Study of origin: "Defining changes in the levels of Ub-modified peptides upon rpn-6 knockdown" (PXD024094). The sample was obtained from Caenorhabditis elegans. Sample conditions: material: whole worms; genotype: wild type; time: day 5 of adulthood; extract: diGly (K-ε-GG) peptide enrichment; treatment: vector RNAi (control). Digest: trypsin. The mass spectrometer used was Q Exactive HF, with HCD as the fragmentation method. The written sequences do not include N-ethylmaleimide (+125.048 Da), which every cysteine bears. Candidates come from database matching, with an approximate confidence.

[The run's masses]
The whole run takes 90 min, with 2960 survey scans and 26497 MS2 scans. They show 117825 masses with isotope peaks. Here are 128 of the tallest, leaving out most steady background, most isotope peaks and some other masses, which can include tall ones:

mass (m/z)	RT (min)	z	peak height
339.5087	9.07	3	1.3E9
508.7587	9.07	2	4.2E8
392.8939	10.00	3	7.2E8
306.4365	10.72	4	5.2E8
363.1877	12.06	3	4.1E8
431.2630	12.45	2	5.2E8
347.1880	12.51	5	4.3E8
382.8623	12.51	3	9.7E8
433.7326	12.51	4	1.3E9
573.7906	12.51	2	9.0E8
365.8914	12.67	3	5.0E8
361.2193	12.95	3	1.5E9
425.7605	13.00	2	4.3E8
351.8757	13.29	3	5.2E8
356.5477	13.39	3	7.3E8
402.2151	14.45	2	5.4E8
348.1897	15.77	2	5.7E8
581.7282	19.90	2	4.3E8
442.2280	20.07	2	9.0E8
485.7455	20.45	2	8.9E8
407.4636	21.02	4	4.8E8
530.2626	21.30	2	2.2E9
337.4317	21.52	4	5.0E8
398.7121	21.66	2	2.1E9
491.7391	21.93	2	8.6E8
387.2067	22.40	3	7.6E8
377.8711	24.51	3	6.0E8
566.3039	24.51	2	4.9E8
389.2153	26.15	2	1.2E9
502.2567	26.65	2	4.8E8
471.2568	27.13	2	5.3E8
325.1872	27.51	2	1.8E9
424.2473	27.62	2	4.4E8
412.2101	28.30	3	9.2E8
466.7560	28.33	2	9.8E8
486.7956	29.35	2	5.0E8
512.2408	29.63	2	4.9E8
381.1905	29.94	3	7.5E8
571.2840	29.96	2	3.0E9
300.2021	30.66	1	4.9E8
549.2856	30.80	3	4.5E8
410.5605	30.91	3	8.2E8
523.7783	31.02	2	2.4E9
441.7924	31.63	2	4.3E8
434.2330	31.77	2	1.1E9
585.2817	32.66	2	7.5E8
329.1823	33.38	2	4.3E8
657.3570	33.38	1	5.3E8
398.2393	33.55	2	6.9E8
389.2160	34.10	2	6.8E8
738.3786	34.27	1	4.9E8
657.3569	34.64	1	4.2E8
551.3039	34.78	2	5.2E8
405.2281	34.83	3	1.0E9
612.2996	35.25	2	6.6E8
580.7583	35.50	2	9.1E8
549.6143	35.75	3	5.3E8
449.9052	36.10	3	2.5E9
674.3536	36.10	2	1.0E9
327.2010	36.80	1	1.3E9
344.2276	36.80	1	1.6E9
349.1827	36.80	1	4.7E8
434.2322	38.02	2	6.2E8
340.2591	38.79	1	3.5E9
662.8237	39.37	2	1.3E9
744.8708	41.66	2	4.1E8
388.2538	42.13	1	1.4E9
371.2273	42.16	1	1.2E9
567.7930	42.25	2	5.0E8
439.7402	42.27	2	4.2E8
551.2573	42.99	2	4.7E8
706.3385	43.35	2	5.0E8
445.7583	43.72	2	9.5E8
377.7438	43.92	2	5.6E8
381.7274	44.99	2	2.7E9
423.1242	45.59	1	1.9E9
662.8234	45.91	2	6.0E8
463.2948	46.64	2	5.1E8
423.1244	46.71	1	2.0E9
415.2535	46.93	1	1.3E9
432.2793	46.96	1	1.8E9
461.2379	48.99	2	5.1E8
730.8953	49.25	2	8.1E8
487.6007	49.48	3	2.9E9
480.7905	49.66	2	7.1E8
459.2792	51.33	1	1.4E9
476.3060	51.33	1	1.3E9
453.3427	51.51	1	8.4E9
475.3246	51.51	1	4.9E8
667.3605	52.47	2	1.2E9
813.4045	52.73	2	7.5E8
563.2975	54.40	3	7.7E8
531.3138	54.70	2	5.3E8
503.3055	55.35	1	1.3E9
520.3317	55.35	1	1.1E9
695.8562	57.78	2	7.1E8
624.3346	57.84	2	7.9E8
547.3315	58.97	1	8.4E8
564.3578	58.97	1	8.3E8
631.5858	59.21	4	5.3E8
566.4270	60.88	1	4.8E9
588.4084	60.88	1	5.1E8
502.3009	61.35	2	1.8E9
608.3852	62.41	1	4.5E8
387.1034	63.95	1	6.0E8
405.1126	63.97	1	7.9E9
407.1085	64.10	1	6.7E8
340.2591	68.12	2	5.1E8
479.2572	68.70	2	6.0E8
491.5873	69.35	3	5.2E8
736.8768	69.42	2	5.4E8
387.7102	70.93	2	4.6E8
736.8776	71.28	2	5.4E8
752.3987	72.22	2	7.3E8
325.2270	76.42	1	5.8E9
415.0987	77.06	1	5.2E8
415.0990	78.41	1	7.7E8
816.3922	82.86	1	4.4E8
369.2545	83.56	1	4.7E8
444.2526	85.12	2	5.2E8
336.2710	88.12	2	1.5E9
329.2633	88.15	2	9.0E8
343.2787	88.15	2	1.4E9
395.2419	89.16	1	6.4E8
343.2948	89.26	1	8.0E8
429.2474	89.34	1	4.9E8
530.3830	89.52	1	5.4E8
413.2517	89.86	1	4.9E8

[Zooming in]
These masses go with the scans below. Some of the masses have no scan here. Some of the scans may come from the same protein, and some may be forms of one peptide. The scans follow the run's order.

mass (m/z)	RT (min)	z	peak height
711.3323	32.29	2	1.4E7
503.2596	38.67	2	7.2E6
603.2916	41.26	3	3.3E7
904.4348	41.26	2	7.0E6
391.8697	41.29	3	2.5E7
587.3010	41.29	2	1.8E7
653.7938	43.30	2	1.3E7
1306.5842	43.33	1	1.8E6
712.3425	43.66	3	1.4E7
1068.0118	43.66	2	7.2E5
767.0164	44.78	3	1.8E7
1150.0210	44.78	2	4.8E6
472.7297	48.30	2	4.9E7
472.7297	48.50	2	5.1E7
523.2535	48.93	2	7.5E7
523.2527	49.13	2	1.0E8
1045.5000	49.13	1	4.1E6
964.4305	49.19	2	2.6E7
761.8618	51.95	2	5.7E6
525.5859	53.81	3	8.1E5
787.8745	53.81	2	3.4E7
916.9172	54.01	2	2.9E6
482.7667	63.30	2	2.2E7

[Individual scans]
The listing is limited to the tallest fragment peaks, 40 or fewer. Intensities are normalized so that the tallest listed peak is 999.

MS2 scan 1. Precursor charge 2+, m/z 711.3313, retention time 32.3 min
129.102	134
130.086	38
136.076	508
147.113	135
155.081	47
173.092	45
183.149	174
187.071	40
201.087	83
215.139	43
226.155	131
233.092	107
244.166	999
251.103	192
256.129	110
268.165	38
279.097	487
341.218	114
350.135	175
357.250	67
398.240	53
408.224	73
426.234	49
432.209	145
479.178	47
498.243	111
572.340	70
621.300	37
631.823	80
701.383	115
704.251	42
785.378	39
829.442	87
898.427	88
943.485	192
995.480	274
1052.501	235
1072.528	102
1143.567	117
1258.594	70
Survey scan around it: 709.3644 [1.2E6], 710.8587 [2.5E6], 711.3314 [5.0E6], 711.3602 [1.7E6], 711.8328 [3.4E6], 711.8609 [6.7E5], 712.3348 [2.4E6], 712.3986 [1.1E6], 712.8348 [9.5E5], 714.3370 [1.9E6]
Matched peaks: [(129.102, "y1-H2O"), (130.086, "y1-NH3"), (136.076, "immonium Y"), (147.113, "y1"), (173.092, "internal AE-CO"), (187.071, "internal DA"), (201.087, "internal AE"), (215.139, "internal TI"), (226.155, "y2-H2O"), (244.166, "y2"), (251.103, "a2"), (279.097, "b2"), (350.135, "b3"), (357.250, "y3"), (426.234, "internal NTIP"), (479.178, "b4"), (572.340, "y5"), (701.383, "y6"), (704.251, "b6-NH3"), (829.442, "y7"), (943.485, "y8"), (1072.528, "y9"), (1143.567, "y10"), (1258.594, "y11")]
Possible identities:
1. YDAENQENTIPK (prob. 0.99)

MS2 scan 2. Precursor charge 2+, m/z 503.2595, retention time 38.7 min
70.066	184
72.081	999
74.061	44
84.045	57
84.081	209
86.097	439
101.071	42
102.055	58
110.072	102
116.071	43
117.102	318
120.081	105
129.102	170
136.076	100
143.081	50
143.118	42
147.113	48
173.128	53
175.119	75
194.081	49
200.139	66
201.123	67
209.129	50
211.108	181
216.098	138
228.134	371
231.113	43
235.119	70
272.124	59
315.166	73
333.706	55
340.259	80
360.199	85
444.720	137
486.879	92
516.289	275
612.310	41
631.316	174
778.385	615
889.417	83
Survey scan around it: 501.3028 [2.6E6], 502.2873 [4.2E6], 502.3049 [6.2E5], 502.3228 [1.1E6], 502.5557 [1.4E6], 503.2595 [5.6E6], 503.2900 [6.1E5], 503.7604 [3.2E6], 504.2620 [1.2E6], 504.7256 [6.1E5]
Matched peaks: [(72.081, "immonium V"), (84.045, "immonium Q-NH3"), (101.071, "immonium Q"), (120.081, "immonium F"), (175.119, "y1"), (200.139, "a2"), (211.108, "b2-NH3"), (228.134, "b2"), (272.124, "internal DGV"), (360.199, "y3"), (444.720, "y8-H2O^2+"), (516.289, "y5"), (631.316, "y6"), (778.385, "y7"), (889.417, "y8-NH3")]
Possible identities:
1. VQFDGVNAR (prob. 0.99)

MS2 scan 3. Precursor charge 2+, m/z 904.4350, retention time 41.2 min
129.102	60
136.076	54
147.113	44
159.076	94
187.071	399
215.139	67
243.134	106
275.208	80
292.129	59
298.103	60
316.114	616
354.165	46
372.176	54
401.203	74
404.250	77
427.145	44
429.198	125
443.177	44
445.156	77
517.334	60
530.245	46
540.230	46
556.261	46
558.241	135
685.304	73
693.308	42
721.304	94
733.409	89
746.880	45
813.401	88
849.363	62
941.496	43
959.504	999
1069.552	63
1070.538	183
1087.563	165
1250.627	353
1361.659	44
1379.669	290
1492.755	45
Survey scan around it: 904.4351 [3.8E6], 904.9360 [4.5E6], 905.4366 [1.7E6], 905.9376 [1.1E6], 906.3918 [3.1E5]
Matched peaks: [(129.102, "y1-H2O"), (136.076, "immonium Y"), (147.113, "y1"), (159.076, "a2"), (187.071, "b2"), (215.139, "internal EI-CO"), (243.134, "internal EI"), (275.208, "y2"), (292.129, "internal YQ"), (298.103, "b3-H2O"), (316.114, "b3"), (354.165, "internal EEI-H2O"), (372.176, "internal EEI"), (401.203, "a4"), (404.250, "y3"), (429.198, "b4"), (443.177, "internal PESE"), (517.334, "y4"), (530.245, "a5"), (540.230, "b5-H2O"), (556.261, "internal PESEI"), (558.241, "b5"), (685.304, "internal PESEIE"), (693.308, "a6"), (721.304, "b6"), (733.409, "y6"), (746.880, "y12^2+"), (849.363, "b7"), (941.496, "y8-H2O"), (959.504, "y8"), (1069.552, "y9-H2O"), (1070.538, "y9-NH3"), (1087.563, "y9"), (1250.627, "y10"), (1361.659, "y11-H2O"), (1379.669, "y11"), (1492.755, "y12")]
Possible identities:
1. GEEIEYQPESEIEKK (prob. 0.99)

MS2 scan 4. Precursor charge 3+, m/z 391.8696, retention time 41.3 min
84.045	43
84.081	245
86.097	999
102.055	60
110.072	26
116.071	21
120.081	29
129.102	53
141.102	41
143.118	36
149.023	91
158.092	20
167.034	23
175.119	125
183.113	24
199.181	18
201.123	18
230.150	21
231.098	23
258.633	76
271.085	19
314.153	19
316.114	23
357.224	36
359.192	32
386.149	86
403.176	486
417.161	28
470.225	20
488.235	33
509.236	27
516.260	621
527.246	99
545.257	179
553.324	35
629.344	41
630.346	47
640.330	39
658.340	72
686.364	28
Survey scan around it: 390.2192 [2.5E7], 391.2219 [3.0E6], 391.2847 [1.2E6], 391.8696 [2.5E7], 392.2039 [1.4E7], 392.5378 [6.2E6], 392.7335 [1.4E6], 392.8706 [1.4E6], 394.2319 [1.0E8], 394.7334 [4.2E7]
Matched peaks: [(84.045, "immonium E-H2O"), (84.081, "immonium K-NH3"), (86.097, "immonium L/I"), (102.055, "immonium E"), (158.092, "y1-NH3"), (175.119, "y1"), (230.150, "b2"), (231.098, "internal TE"), (258.633, "y3^2+"), (316.114, "internal EEG"), (359.192, "b3"), (386.149, "y2-NH3"), (403.176, "y2"), (417.161, "internal TEEG"), (470.225, "b4-H2O"), (488.235, "b4"), (516.260, "y3"), (527.246, "b5-H2O"), (545.257, "b5"), (629.344, "y4"), (630.346, "a6"), (640.330, "b6-H2O"), (658.340, "b6"), (686.364, "y5")]
Possible identities:
1. KTEEGLICR (prob. 0.99)

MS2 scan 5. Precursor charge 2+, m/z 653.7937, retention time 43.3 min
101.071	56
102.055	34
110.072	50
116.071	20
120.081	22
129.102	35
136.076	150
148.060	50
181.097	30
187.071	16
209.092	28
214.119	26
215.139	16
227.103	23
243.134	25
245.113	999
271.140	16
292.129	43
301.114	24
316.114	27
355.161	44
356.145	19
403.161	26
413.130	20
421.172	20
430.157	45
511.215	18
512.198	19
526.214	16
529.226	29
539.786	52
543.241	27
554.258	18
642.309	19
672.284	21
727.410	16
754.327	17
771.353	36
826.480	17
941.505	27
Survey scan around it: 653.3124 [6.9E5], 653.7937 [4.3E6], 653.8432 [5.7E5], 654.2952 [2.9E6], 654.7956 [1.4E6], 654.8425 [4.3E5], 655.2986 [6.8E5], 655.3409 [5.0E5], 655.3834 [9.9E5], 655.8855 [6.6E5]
Matched peaks: [(101.071, "immonium Q"), (102.055, "immonium E"), (136.076, "immonium Y"), (148.060, "y1"), (187.071, "internal GE"), (214.119, "b2"), (215.139, "internal EI-CO"), (227.103, "y2-H2O"), (243.134, "internal EI"), (245.113, "y2"), (271.140, "b3"), (292.129, "internal YQ"), (301.114, "internal NGE"), (316.114, "internal GEE"), (355.161, "y3-H2O"), (356.145, "y3-NH3"), (403.161, "internal EYQ-H2O"), (421.172, "internal EYQ"), (430.157, "internal NGEE"), (511.215, "b5-H2O"), (512.198, "b5-NH3"), (529.226, "b5"), (642.309, "b6"), (754.327, "b7-NH3"), (771.353, "b7")]
Possible identities:
1. VNGEEIEYQPE (prob. 0.99)

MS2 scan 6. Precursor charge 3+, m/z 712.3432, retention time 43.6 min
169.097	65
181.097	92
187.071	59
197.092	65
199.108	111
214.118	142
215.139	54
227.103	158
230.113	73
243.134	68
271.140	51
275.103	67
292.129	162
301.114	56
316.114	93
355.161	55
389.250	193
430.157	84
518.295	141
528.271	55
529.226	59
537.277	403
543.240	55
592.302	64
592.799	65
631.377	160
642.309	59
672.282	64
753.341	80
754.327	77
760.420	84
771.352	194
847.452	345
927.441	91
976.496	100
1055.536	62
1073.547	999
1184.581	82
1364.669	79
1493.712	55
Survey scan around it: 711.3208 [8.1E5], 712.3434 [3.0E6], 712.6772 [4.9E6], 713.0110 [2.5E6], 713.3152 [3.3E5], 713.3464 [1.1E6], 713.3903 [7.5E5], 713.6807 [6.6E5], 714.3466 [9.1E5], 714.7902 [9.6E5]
Relative to scan 5, the neutral mass is about 828.43 Da heavier. Recurring here: that scan's b2, b3, b5, b6 and b7. Moved by the same mass: that scan's y1 to 976.496 (y7 here), y2 to 1073.547 (y8 here).
Matched peaks: [(187.071, "internal GE"), (197.092, "b2-NH3"), (199.108, "internal PE-CO"), (214.118, "b2"), (215.139, "internal EI-CO"), (227.103, "internal PE"), (243.134, "internal EI"), (271.140, "b3"), (292.129, "internal YQ"), (301.114, "internal NGE"), (316.114, "internal GEE"), (355.161, "internal QPE"), (389.250, "y2"), (430.157, "internal NGEE"), (518.295, "y3"), (528.271, "y8-H2O^2+"), (529.226, "b5"), (537.277, "y8^2+"), (592.302, "y9-H2O^2+"), (592.799, "y9-NH3^2+"), (631.377, "y4"), (642.309, "b6"), (753.341, "b7-H2O"), (754.327, "b7-NH3"), (760.420, "y5"), (771.352, "b7"), (847.452, "y6"), (976.496, "y7"), (1055.536, "y8-H2O"), (1073.547, "y8"), (1184.581, "y9-NH3"), (1364.669, "y10"), (1493.712, "y11")]
Possible identities:
1. VNGEEIEYQPESEIEK[+114.0429]K (prob. 0.99)

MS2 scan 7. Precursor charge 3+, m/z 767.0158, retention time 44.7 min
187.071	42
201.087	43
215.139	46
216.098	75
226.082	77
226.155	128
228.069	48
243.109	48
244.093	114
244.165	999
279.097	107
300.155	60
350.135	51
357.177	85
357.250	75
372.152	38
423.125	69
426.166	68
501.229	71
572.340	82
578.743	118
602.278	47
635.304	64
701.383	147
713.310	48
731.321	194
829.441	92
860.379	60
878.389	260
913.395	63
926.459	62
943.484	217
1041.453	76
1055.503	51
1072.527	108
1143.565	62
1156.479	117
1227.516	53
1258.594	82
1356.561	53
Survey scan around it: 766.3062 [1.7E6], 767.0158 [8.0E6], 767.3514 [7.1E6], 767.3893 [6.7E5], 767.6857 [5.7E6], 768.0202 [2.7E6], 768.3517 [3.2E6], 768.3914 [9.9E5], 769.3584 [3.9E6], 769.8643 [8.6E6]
Compared with scan 1, this peptide measures about 877.38 Da heavier. Recurring here: that scan's y3, y5, y6, y7, y8, y9, y10 and y11. Shifted by that mass: scan 1's b2 to 1156.479 (b9 here), b3 to 1227.516 (b10 here), b4 to 1356.561 (b11 here).
Matched peaks: [(187.071, "internal DA"), (201.087, "internal AE"), (215.139, "internal TI"), (216.098, "a2"), (226.082, "b2-H2O"), (226.155, "y2-H2O"), (243.109, "internal NQ"), (244.093, "b2"), (244.165, "y2"), (279.097, "internal YD"), (350.135, "internal YDA"), (357.250, "y3"), (372.152, "internal ENQ"), (426.166, "internal FYD"), (501.229, "b4"), (572.340, "y5"), (578.743, "b9^2+"), (602.278, "b5"), (701.383, "y6"), (713.310, "b6-H2O"), (731.321, "b6"), (829.441, "y7"), (860.379, "b7-H2O"), (878.389, "b7"), (926.459, "y8-NH3"), (943.484, "y8"), (1041.453, "b8"), (1055.503, "y9-NH3"), (1072.527, "y9"), (1143.565, "y10"), (1156.479, "b9"), (1227.516, "b10"), (1258.594, "y11"), (1356.561, "b11")]
Possible identities:
1. NEKETEFYDAENQENTIPK (prob. 0.99)

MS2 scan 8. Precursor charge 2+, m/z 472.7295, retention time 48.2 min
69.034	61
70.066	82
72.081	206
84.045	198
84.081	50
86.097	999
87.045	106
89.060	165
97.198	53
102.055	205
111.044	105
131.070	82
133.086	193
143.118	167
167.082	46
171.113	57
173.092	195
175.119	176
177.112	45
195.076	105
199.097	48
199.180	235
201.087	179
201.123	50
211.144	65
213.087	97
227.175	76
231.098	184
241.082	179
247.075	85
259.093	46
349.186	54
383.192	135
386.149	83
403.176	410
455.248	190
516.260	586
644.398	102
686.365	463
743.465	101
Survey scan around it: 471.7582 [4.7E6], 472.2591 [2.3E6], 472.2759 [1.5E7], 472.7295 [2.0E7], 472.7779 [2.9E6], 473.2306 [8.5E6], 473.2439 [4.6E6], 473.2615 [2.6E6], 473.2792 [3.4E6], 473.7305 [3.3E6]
Compared with scan 4, this peptide measures about 229.14 Da lighter. The peaks in common include scan 4's y1, y2, y3 and y5. Shifted by that mass: that scan's b4 to 259.093 (b2 here).
Matched peaks: [(84.045, "immonium E-H2O"), (86.097, "immonium L/I"), (102.055, "a1"), (143.118, "internal GL-CO"), (171.113, "internal GL"), (175.119, "y1"), (199.180, "internal LI-CO"), (227.175, "internal LI"), (231.098, "a2"), (241.082, "b2-H2O"), (259.093, "b2"), (386.149, "y2-NH3"), (403.176, "y2"), (516.260, "y3"), (686.365, "y5")]
Possible identities:
1. EEGLICR (prob. 0.95)

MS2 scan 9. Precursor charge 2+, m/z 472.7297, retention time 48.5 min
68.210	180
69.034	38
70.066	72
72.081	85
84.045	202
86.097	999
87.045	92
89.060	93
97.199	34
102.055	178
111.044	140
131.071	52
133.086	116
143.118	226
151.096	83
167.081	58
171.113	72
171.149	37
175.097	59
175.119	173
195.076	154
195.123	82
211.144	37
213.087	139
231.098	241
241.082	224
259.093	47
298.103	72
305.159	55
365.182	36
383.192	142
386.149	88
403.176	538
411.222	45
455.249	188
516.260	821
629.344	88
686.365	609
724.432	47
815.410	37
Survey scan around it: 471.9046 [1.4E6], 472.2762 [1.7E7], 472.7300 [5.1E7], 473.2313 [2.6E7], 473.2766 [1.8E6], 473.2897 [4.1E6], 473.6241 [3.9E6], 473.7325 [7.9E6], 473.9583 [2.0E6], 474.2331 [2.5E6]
Same precursor as scan 8 and at about the same time. Shared peaks include scan 8's b2, y1, y2, y3 and y5.
Matched peaks: [(84.045, "immonium E-H2O"), (86.097, "immonium L/I"), (102.055, "a1"), (143.118, "internal GL-CO"), (171.113, "internal GL"), (175.119, "y1"), (231.098, "a2"), (241.082, "b2-H2O"), (259.093, "b2"), (298.103, "b3-H2O"), (386.149, "y2-NH3"), (403.176, "y2"), (516.260, "y3"), (629.344, "y4"), (686.365, "y5"), (815.410, "y6")]
Possible identities:
1. EEGLICR (prob. 0.99)

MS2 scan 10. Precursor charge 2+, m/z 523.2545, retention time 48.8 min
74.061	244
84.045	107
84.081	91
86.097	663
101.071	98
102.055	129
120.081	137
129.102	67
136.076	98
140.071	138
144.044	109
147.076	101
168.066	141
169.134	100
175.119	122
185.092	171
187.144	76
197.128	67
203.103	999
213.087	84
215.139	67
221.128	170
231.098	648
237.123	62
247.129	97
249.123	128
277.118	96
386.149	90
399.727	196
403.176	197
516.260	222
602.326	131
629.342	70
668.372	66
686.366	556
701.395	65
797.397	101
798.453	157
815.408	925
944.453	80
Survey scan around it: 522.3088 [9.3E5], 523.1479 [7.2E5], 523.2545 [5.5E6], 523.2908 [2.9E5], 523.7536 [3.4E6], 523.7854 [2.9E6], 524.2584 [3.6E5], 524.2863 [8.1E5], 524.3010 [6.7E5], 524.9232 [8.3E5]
Against scan 9, the neutral mass is about 101.05 Da heavier. Shared peaks include that scan's y1, y2, y3, y4, y5 and y6.
Matched peaks: [(74.061, "a1"), (84.045, "immonium E-H2O"), (86.097, "immonium L/I"), (102.055, "immonium E"), (175.119, "y1"), (203.103, "a2"), (213.087, "b2-H2O"), (231.098, "b2"), (386.149, "y2-NH3"), (403.176, "y2"), (516.260, "y3"), (629.342, "y4"), (686.366, "y5"), (797.397, "y6-H2O"), (815.408, "y6"), (944.453, "y7")]
Possible identities:
1. TEEGLICR (prob. 0.99)

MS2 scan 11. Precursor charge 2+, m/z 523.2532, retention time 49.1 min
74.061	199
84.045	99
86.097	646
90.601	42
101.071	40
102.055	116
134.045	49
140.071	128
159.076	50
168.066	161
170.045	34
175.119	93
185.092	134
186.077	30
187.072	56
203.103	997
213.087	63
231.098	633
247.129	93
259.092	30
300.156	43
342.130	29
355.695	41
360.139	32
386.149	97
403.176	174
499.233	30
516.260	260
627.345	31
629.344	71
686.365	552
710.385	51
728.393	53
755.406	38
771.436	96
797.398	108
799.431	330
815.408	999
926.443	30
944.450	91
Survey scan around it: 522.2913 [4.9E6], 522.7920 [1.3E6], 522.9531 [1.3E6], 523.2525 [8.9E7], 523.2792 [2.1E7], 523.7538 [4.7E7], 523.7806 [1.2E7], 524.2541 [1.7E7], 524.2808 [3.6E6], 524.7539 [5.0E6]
The same precursor as scan 10 and at about the same time. Recurring here: scan 10's b2, y1, y2, y3, y4, y5, y6 and y7.
Matched peaks: [(74.061, "a1"), (84.045, "immonium E-H2O"), (86.097, "immonium L/I"), (102.055, "immonium E"), (159.076, "internal EG-CO"), (175.119, "y1"), (187.072, "internal EG"), (203.103, "a2"), (213.087, "b2-H2O"), (231.098, "b2"), (259.092, "internal EE"), (300.156, "internal EGL"), (342.130, "b3-H2O"), (360.139, "b3"), (386.149, "y2-NH3"), (403.176, "y2"), (499.233, "y3-NH3"), (516.260, "y3"), (629.344, "y4"), (686.365, "y5"), (797.398, "y6-H2O"), (815.408, "y6"), (926.443, "y7-H2O"), (944.450, "y7")]
Possible identities:
1. TEEGLICR (prob. 0.99)

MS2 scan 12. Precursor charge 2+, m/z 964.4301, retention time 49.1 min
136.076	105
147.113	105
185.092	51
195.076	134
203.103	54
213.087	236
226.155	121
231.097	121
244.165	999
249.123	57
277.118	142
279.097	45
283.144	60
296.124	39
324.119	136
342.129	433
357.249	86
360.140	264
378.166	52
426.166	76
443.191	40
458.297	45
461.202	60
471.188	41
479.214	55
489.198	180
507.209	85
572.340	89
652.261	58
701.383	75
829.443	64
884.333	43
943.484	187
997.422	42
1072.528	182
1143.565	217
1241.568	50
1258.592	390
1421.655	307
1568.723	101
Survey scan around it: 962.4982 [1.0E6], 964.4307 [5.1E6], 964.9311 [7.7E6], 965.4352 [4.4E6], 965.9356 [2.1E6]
Relative to scan 7, the neutral mass is about 371.18 Da lighter. Shared peaks include scan 7's y3, y5, y6, y7, y8, y9, y10 and y11. Shifted by that mass: that scan's b5 to 231.097 (b2 here), b6 to 360.140 (b3 here), b7 to 507.209 (b4 here).
Matched peaks: [(136.076, "immonium Y"), (147.113, "y1"), (203.103, "a2"), (213.087, "b2-H2O"), (226.155, "y2-H2O"), (231.097, "b2"), (244.165, "y2"), (249.123, "internal EF-CO"), (277.118, "internal EF"), (279.097, "internal YD"), (342.129, "b3-H2O"), (357.249, "y3"), (360.140, "b3"), (378.166, "internal TEF"), (426.166, "internal FYD"), (443.191, "internal AENQ"), (458.297, "y4"), (479.214, "a4"), (489.198, "b4-H2O"), (507.209, "b4"), (572.340, "y5"), (652.261, "b5-H2O"), (701.383, "y6"), (829.443, "y7"), (943.484, "y8"), (1072.528, "y9"), (1143.565, "y10"), (1241.568, "y11-NH3"), (1258.592, "y11"), (1421.655, "y12"), (1568.723, "y13")]
Possible identities:
1. ETEFYDAENQENTIPK (prob. 0.99)

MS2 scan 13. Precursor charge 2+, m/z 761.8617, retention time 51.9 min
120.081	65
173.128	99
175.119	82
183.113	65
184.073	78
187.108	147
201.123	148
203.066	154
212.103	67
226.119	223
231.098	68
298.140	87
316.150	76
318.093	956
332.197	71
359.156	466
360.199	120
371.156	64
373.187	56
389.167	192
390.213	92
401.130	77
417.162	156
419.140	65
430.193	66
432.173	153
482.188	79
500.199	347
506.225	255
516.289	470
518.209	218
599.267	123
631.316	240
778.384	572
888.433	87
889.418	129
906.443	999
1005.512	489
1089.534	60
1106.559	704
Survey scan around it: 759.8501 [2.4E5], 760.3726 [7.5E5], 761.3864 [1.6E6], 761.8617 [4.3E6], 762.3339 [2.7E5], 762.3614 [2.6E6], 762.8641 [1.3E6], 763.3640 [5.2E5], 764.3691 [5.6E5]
Compared with scan 2, this peptide measures about 517.20 Da heavier. Shared peaks include scan 2's y1, y3, y5, y6 and y7.
Matched peaks: [(120.081, "immonium F"), (173.128, "internal VT-CO"), (175.119, "y1"), (183.113, "internal VT-H2O"), (201.123, "internal VT"), (203.066, "b2"), (298.140, "internal DVT-H2O"), (316.150, "internal DVT"), (318.093, "b3"), (360.199, "y3"), (389.167, "a4"), (417.162, "b4"), (500.199, "b5-H2O"), (516.289, "y5"), (518.209, "b5"), (599.267, "b6-H2O"), (631.316, "y6"), (778.384, "y7"), (888.433, "y8-H2O"), (889.418, "y8-NH3"), (906.443, "y8"), (1005.512, "y9"), (1089.534, "y10-NH3"), (1106.559, "y10")]
Possible identities:
1. SDDVTVQFDGVNAR (prob. 0.99)

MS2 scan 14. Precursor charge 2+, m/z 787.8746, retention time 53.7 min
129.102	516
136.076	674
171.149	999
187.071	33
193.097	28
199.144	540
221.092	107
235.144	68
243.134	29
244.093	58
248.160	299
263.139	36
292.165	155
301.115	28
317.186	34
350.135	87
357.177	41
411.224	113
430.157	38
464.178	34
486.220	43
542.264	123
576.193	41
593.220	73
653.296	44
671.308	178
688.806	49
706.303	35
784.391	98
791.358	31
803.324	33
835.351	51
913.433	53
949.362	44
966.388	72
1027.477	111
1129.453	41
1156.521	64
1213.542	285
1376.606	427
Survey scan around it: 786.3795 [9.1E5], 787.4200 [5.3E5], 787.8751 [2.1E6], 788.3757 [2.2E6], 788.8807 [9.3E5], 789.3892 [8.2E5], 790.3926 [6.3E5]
Matched peaks: [(136.076, "immonium Y"), (171.149, "a2"), (187.071, "internal GE"), (193.097, "internal YG-CO"), (199.144, "b2"), (221.092, "internal YG"), (235.144, "internal VY-CO"), (243.134, "internal EI"), (244.093, "internal EN"), (248.160, "y2"), (263.139, "internal VY"), (292.165, "internal YK"), (301.115, "internal GEN"), (350.135, "internal YGE"), (357.177, "internal NEI"), (411.224, "y3"), (430.157, "internal GENE"), (464.178, "internal YGEN"), (486.220, "internal ENEI"), (542.264, "y4"), (653.296, "y5-H2O"), (671.308, "y5"), (688.806, "y11^2+"), (784.391, "y6"), (791.358, "b7"), (913.433, "y7"), (1027.477, "y8"), (1156.521, "y9"), (1213.542, "y10"), (1376.606, "y11")]
Possible identities:
1. VVYGENEIEMYKT (prob. 0.99)

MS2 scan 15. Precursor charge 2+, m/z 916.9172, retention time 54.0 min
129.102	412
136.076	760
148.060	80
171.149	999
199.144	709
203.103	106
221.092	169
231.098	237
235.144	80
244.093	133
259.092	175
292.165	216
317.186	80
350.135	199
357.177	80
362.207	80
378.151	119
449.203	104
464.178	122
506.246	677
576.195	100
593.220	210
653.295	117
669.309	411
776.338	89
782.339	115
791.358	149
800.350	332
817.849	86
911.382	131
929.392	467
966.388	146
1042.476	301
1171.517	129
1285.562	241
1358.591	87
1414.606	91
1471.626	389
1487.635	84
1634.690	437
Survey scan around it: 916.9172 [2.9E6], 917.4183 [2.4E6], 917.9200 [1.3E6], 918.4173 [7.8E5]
Compared with scan 14, this peptide measures about 258.09 Da heavier. The peaks in common include that scan's b2 and b7. Moved by the same mass: scan 14's y2 to 506.246 (y4 here), y3 to 669.309 (y5 here), y4 to 800.350 (y6 here), y5 to 929.392 (y7 here), y6 to 1042.476 (y8 here).
Matched peaks: [(136.076, "immonium Y"), (148.060, "y1"), (171.149, "a2"), (199.144, "b2"), (203.103, "internal TE-CO"), (221.092, "internal YG"), (231.098, "internal TE"), (244.093, "internal EN"), (259.092, "y2-H2O"), (292.165, "internal YK"), (350.135, "internal YGE"), (357.177, "internal NEI"), (362.207, "b3"), (378.151, "y3"), (449.203, "internal VYGE"), (464.178, "internal YGEN"), (506.246, "y4"), (669.309, "y5"), (782.339, "y6-H2O"), (791.358, "b7"), (800.350, "y6"), (817.849, "y13^2+"), (911.382, "y7-H2O"), (929.392, "y7"), (1042.476, "y8"), (1171.517, "y9"), (1285.562, "y10"), (1414.606, "y11"), (1471.626, "y12"), (1634.690, "y13")]
Possible identities:
1. VVYGENEIEMYKTEE (prob. 0.99)

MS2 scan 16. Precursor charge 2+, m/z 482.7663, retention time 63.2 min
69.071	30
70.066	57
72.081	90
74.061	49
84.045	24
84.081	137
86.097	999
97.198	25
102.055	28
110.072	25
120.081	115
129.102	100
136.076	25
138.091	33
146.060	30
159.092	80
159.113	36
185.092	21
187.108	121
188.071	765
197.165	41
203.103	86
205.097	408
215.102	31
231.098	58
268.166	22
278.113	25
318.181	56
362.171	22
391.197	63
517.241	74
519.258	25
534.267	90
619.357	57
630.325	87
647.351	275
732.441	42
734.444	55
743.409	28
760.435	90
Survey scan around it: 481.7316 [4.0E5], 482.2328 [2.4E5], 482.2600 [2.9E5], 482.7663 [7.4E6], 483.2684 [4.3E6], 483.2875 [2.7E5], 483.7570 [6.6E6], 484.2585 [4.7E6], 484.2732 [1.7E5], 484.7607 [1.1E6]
Matched peaks: [(84.045, "immonium Q-NH3"), (84.081, "immonium K-NH3"), (86.097, "immonium L/I"), (136.076, "immonium Y"), (159.092, "immonium W"), (205.097, "y1"), (278.113, "internal YN"), (318.181, "y2"), (391.197, "internal YNI"), (517.241, "b4-NH3"), (519.258, "internal QYNI"), (534.267, "b4"), (619.357, "a5"), (630.325, "b5-NH3"), (647.351, "b5"), (732.441, "a6"), (743.409, "b6-NH3"), (760.435, "b6")]
Possible identities:
1. KQYNIIW (prob. 0.90)

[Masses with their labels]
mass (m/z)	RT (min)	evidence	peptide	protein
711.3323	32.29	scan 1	YDAENQENTIPK	vit-6
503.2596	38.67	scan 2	VQFDGVNAR	vit-6
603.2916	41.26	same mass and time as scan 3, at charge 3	GEEIEYQPESEIEKK	vit-6
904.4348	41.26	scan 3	GEEIEYQPESEIEKK	vit-6
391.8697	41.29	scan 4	KTEEGLICR	vit-6
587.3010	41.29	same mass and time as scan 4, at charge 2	KTEEGLICR	vit-6
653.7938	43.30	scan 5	VNGEEIEYQPE	vit-6
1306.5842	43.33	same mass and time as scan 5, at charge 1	VNGEEIEYQPE	vit-6
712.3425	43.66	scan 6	VNGEEIEYQPESEIEK[+114.0429]K	vit-6
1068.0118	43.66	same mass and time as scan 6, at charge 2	VNGEEIEYQPESEIEK[+114.0429]K	vit-6
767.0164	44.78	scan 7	NEKETEFYDAENQENTIPK	vit-6
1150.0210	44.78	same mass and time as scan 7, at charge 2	NEKETEFYDAENQENTIPK	vit-6
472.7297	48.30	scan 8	EEGLICR	vit-6
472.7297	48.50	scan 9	EEGLICR	vit-6
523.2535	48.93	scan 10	TEEGLICR	vit-6
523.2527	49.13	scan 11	TEEGLICR	vit-6
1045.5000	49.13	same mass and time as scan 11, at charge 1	TEEGLICR	vit-6
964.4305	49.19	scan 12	ETEFYDAENQENTIPK	vit-6
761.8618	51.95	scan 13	SDDVTVQFDGVNAR	vit-6
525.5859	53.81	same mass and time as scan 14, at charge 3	VVYGENEIEMYKT	vit-6
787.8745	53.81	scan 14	VVYGENEIEMYKT	vit-6
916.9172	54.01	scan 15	VVYGENEIEMYKTEE	vit-6
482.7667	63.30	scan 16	KQYNIIW	vit-6

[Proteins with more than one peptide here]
- Scans 1, 2, 3, 4, 5, 6, 7, 8, 9, 10, 11, 12, 13, 14, 15 and 16: 14 peptides of Vitellogenin-6 (vit-6, P18948). These scans cover residues 1399-1441, 1451-1464 and 1484-1502 of its 1651 residues.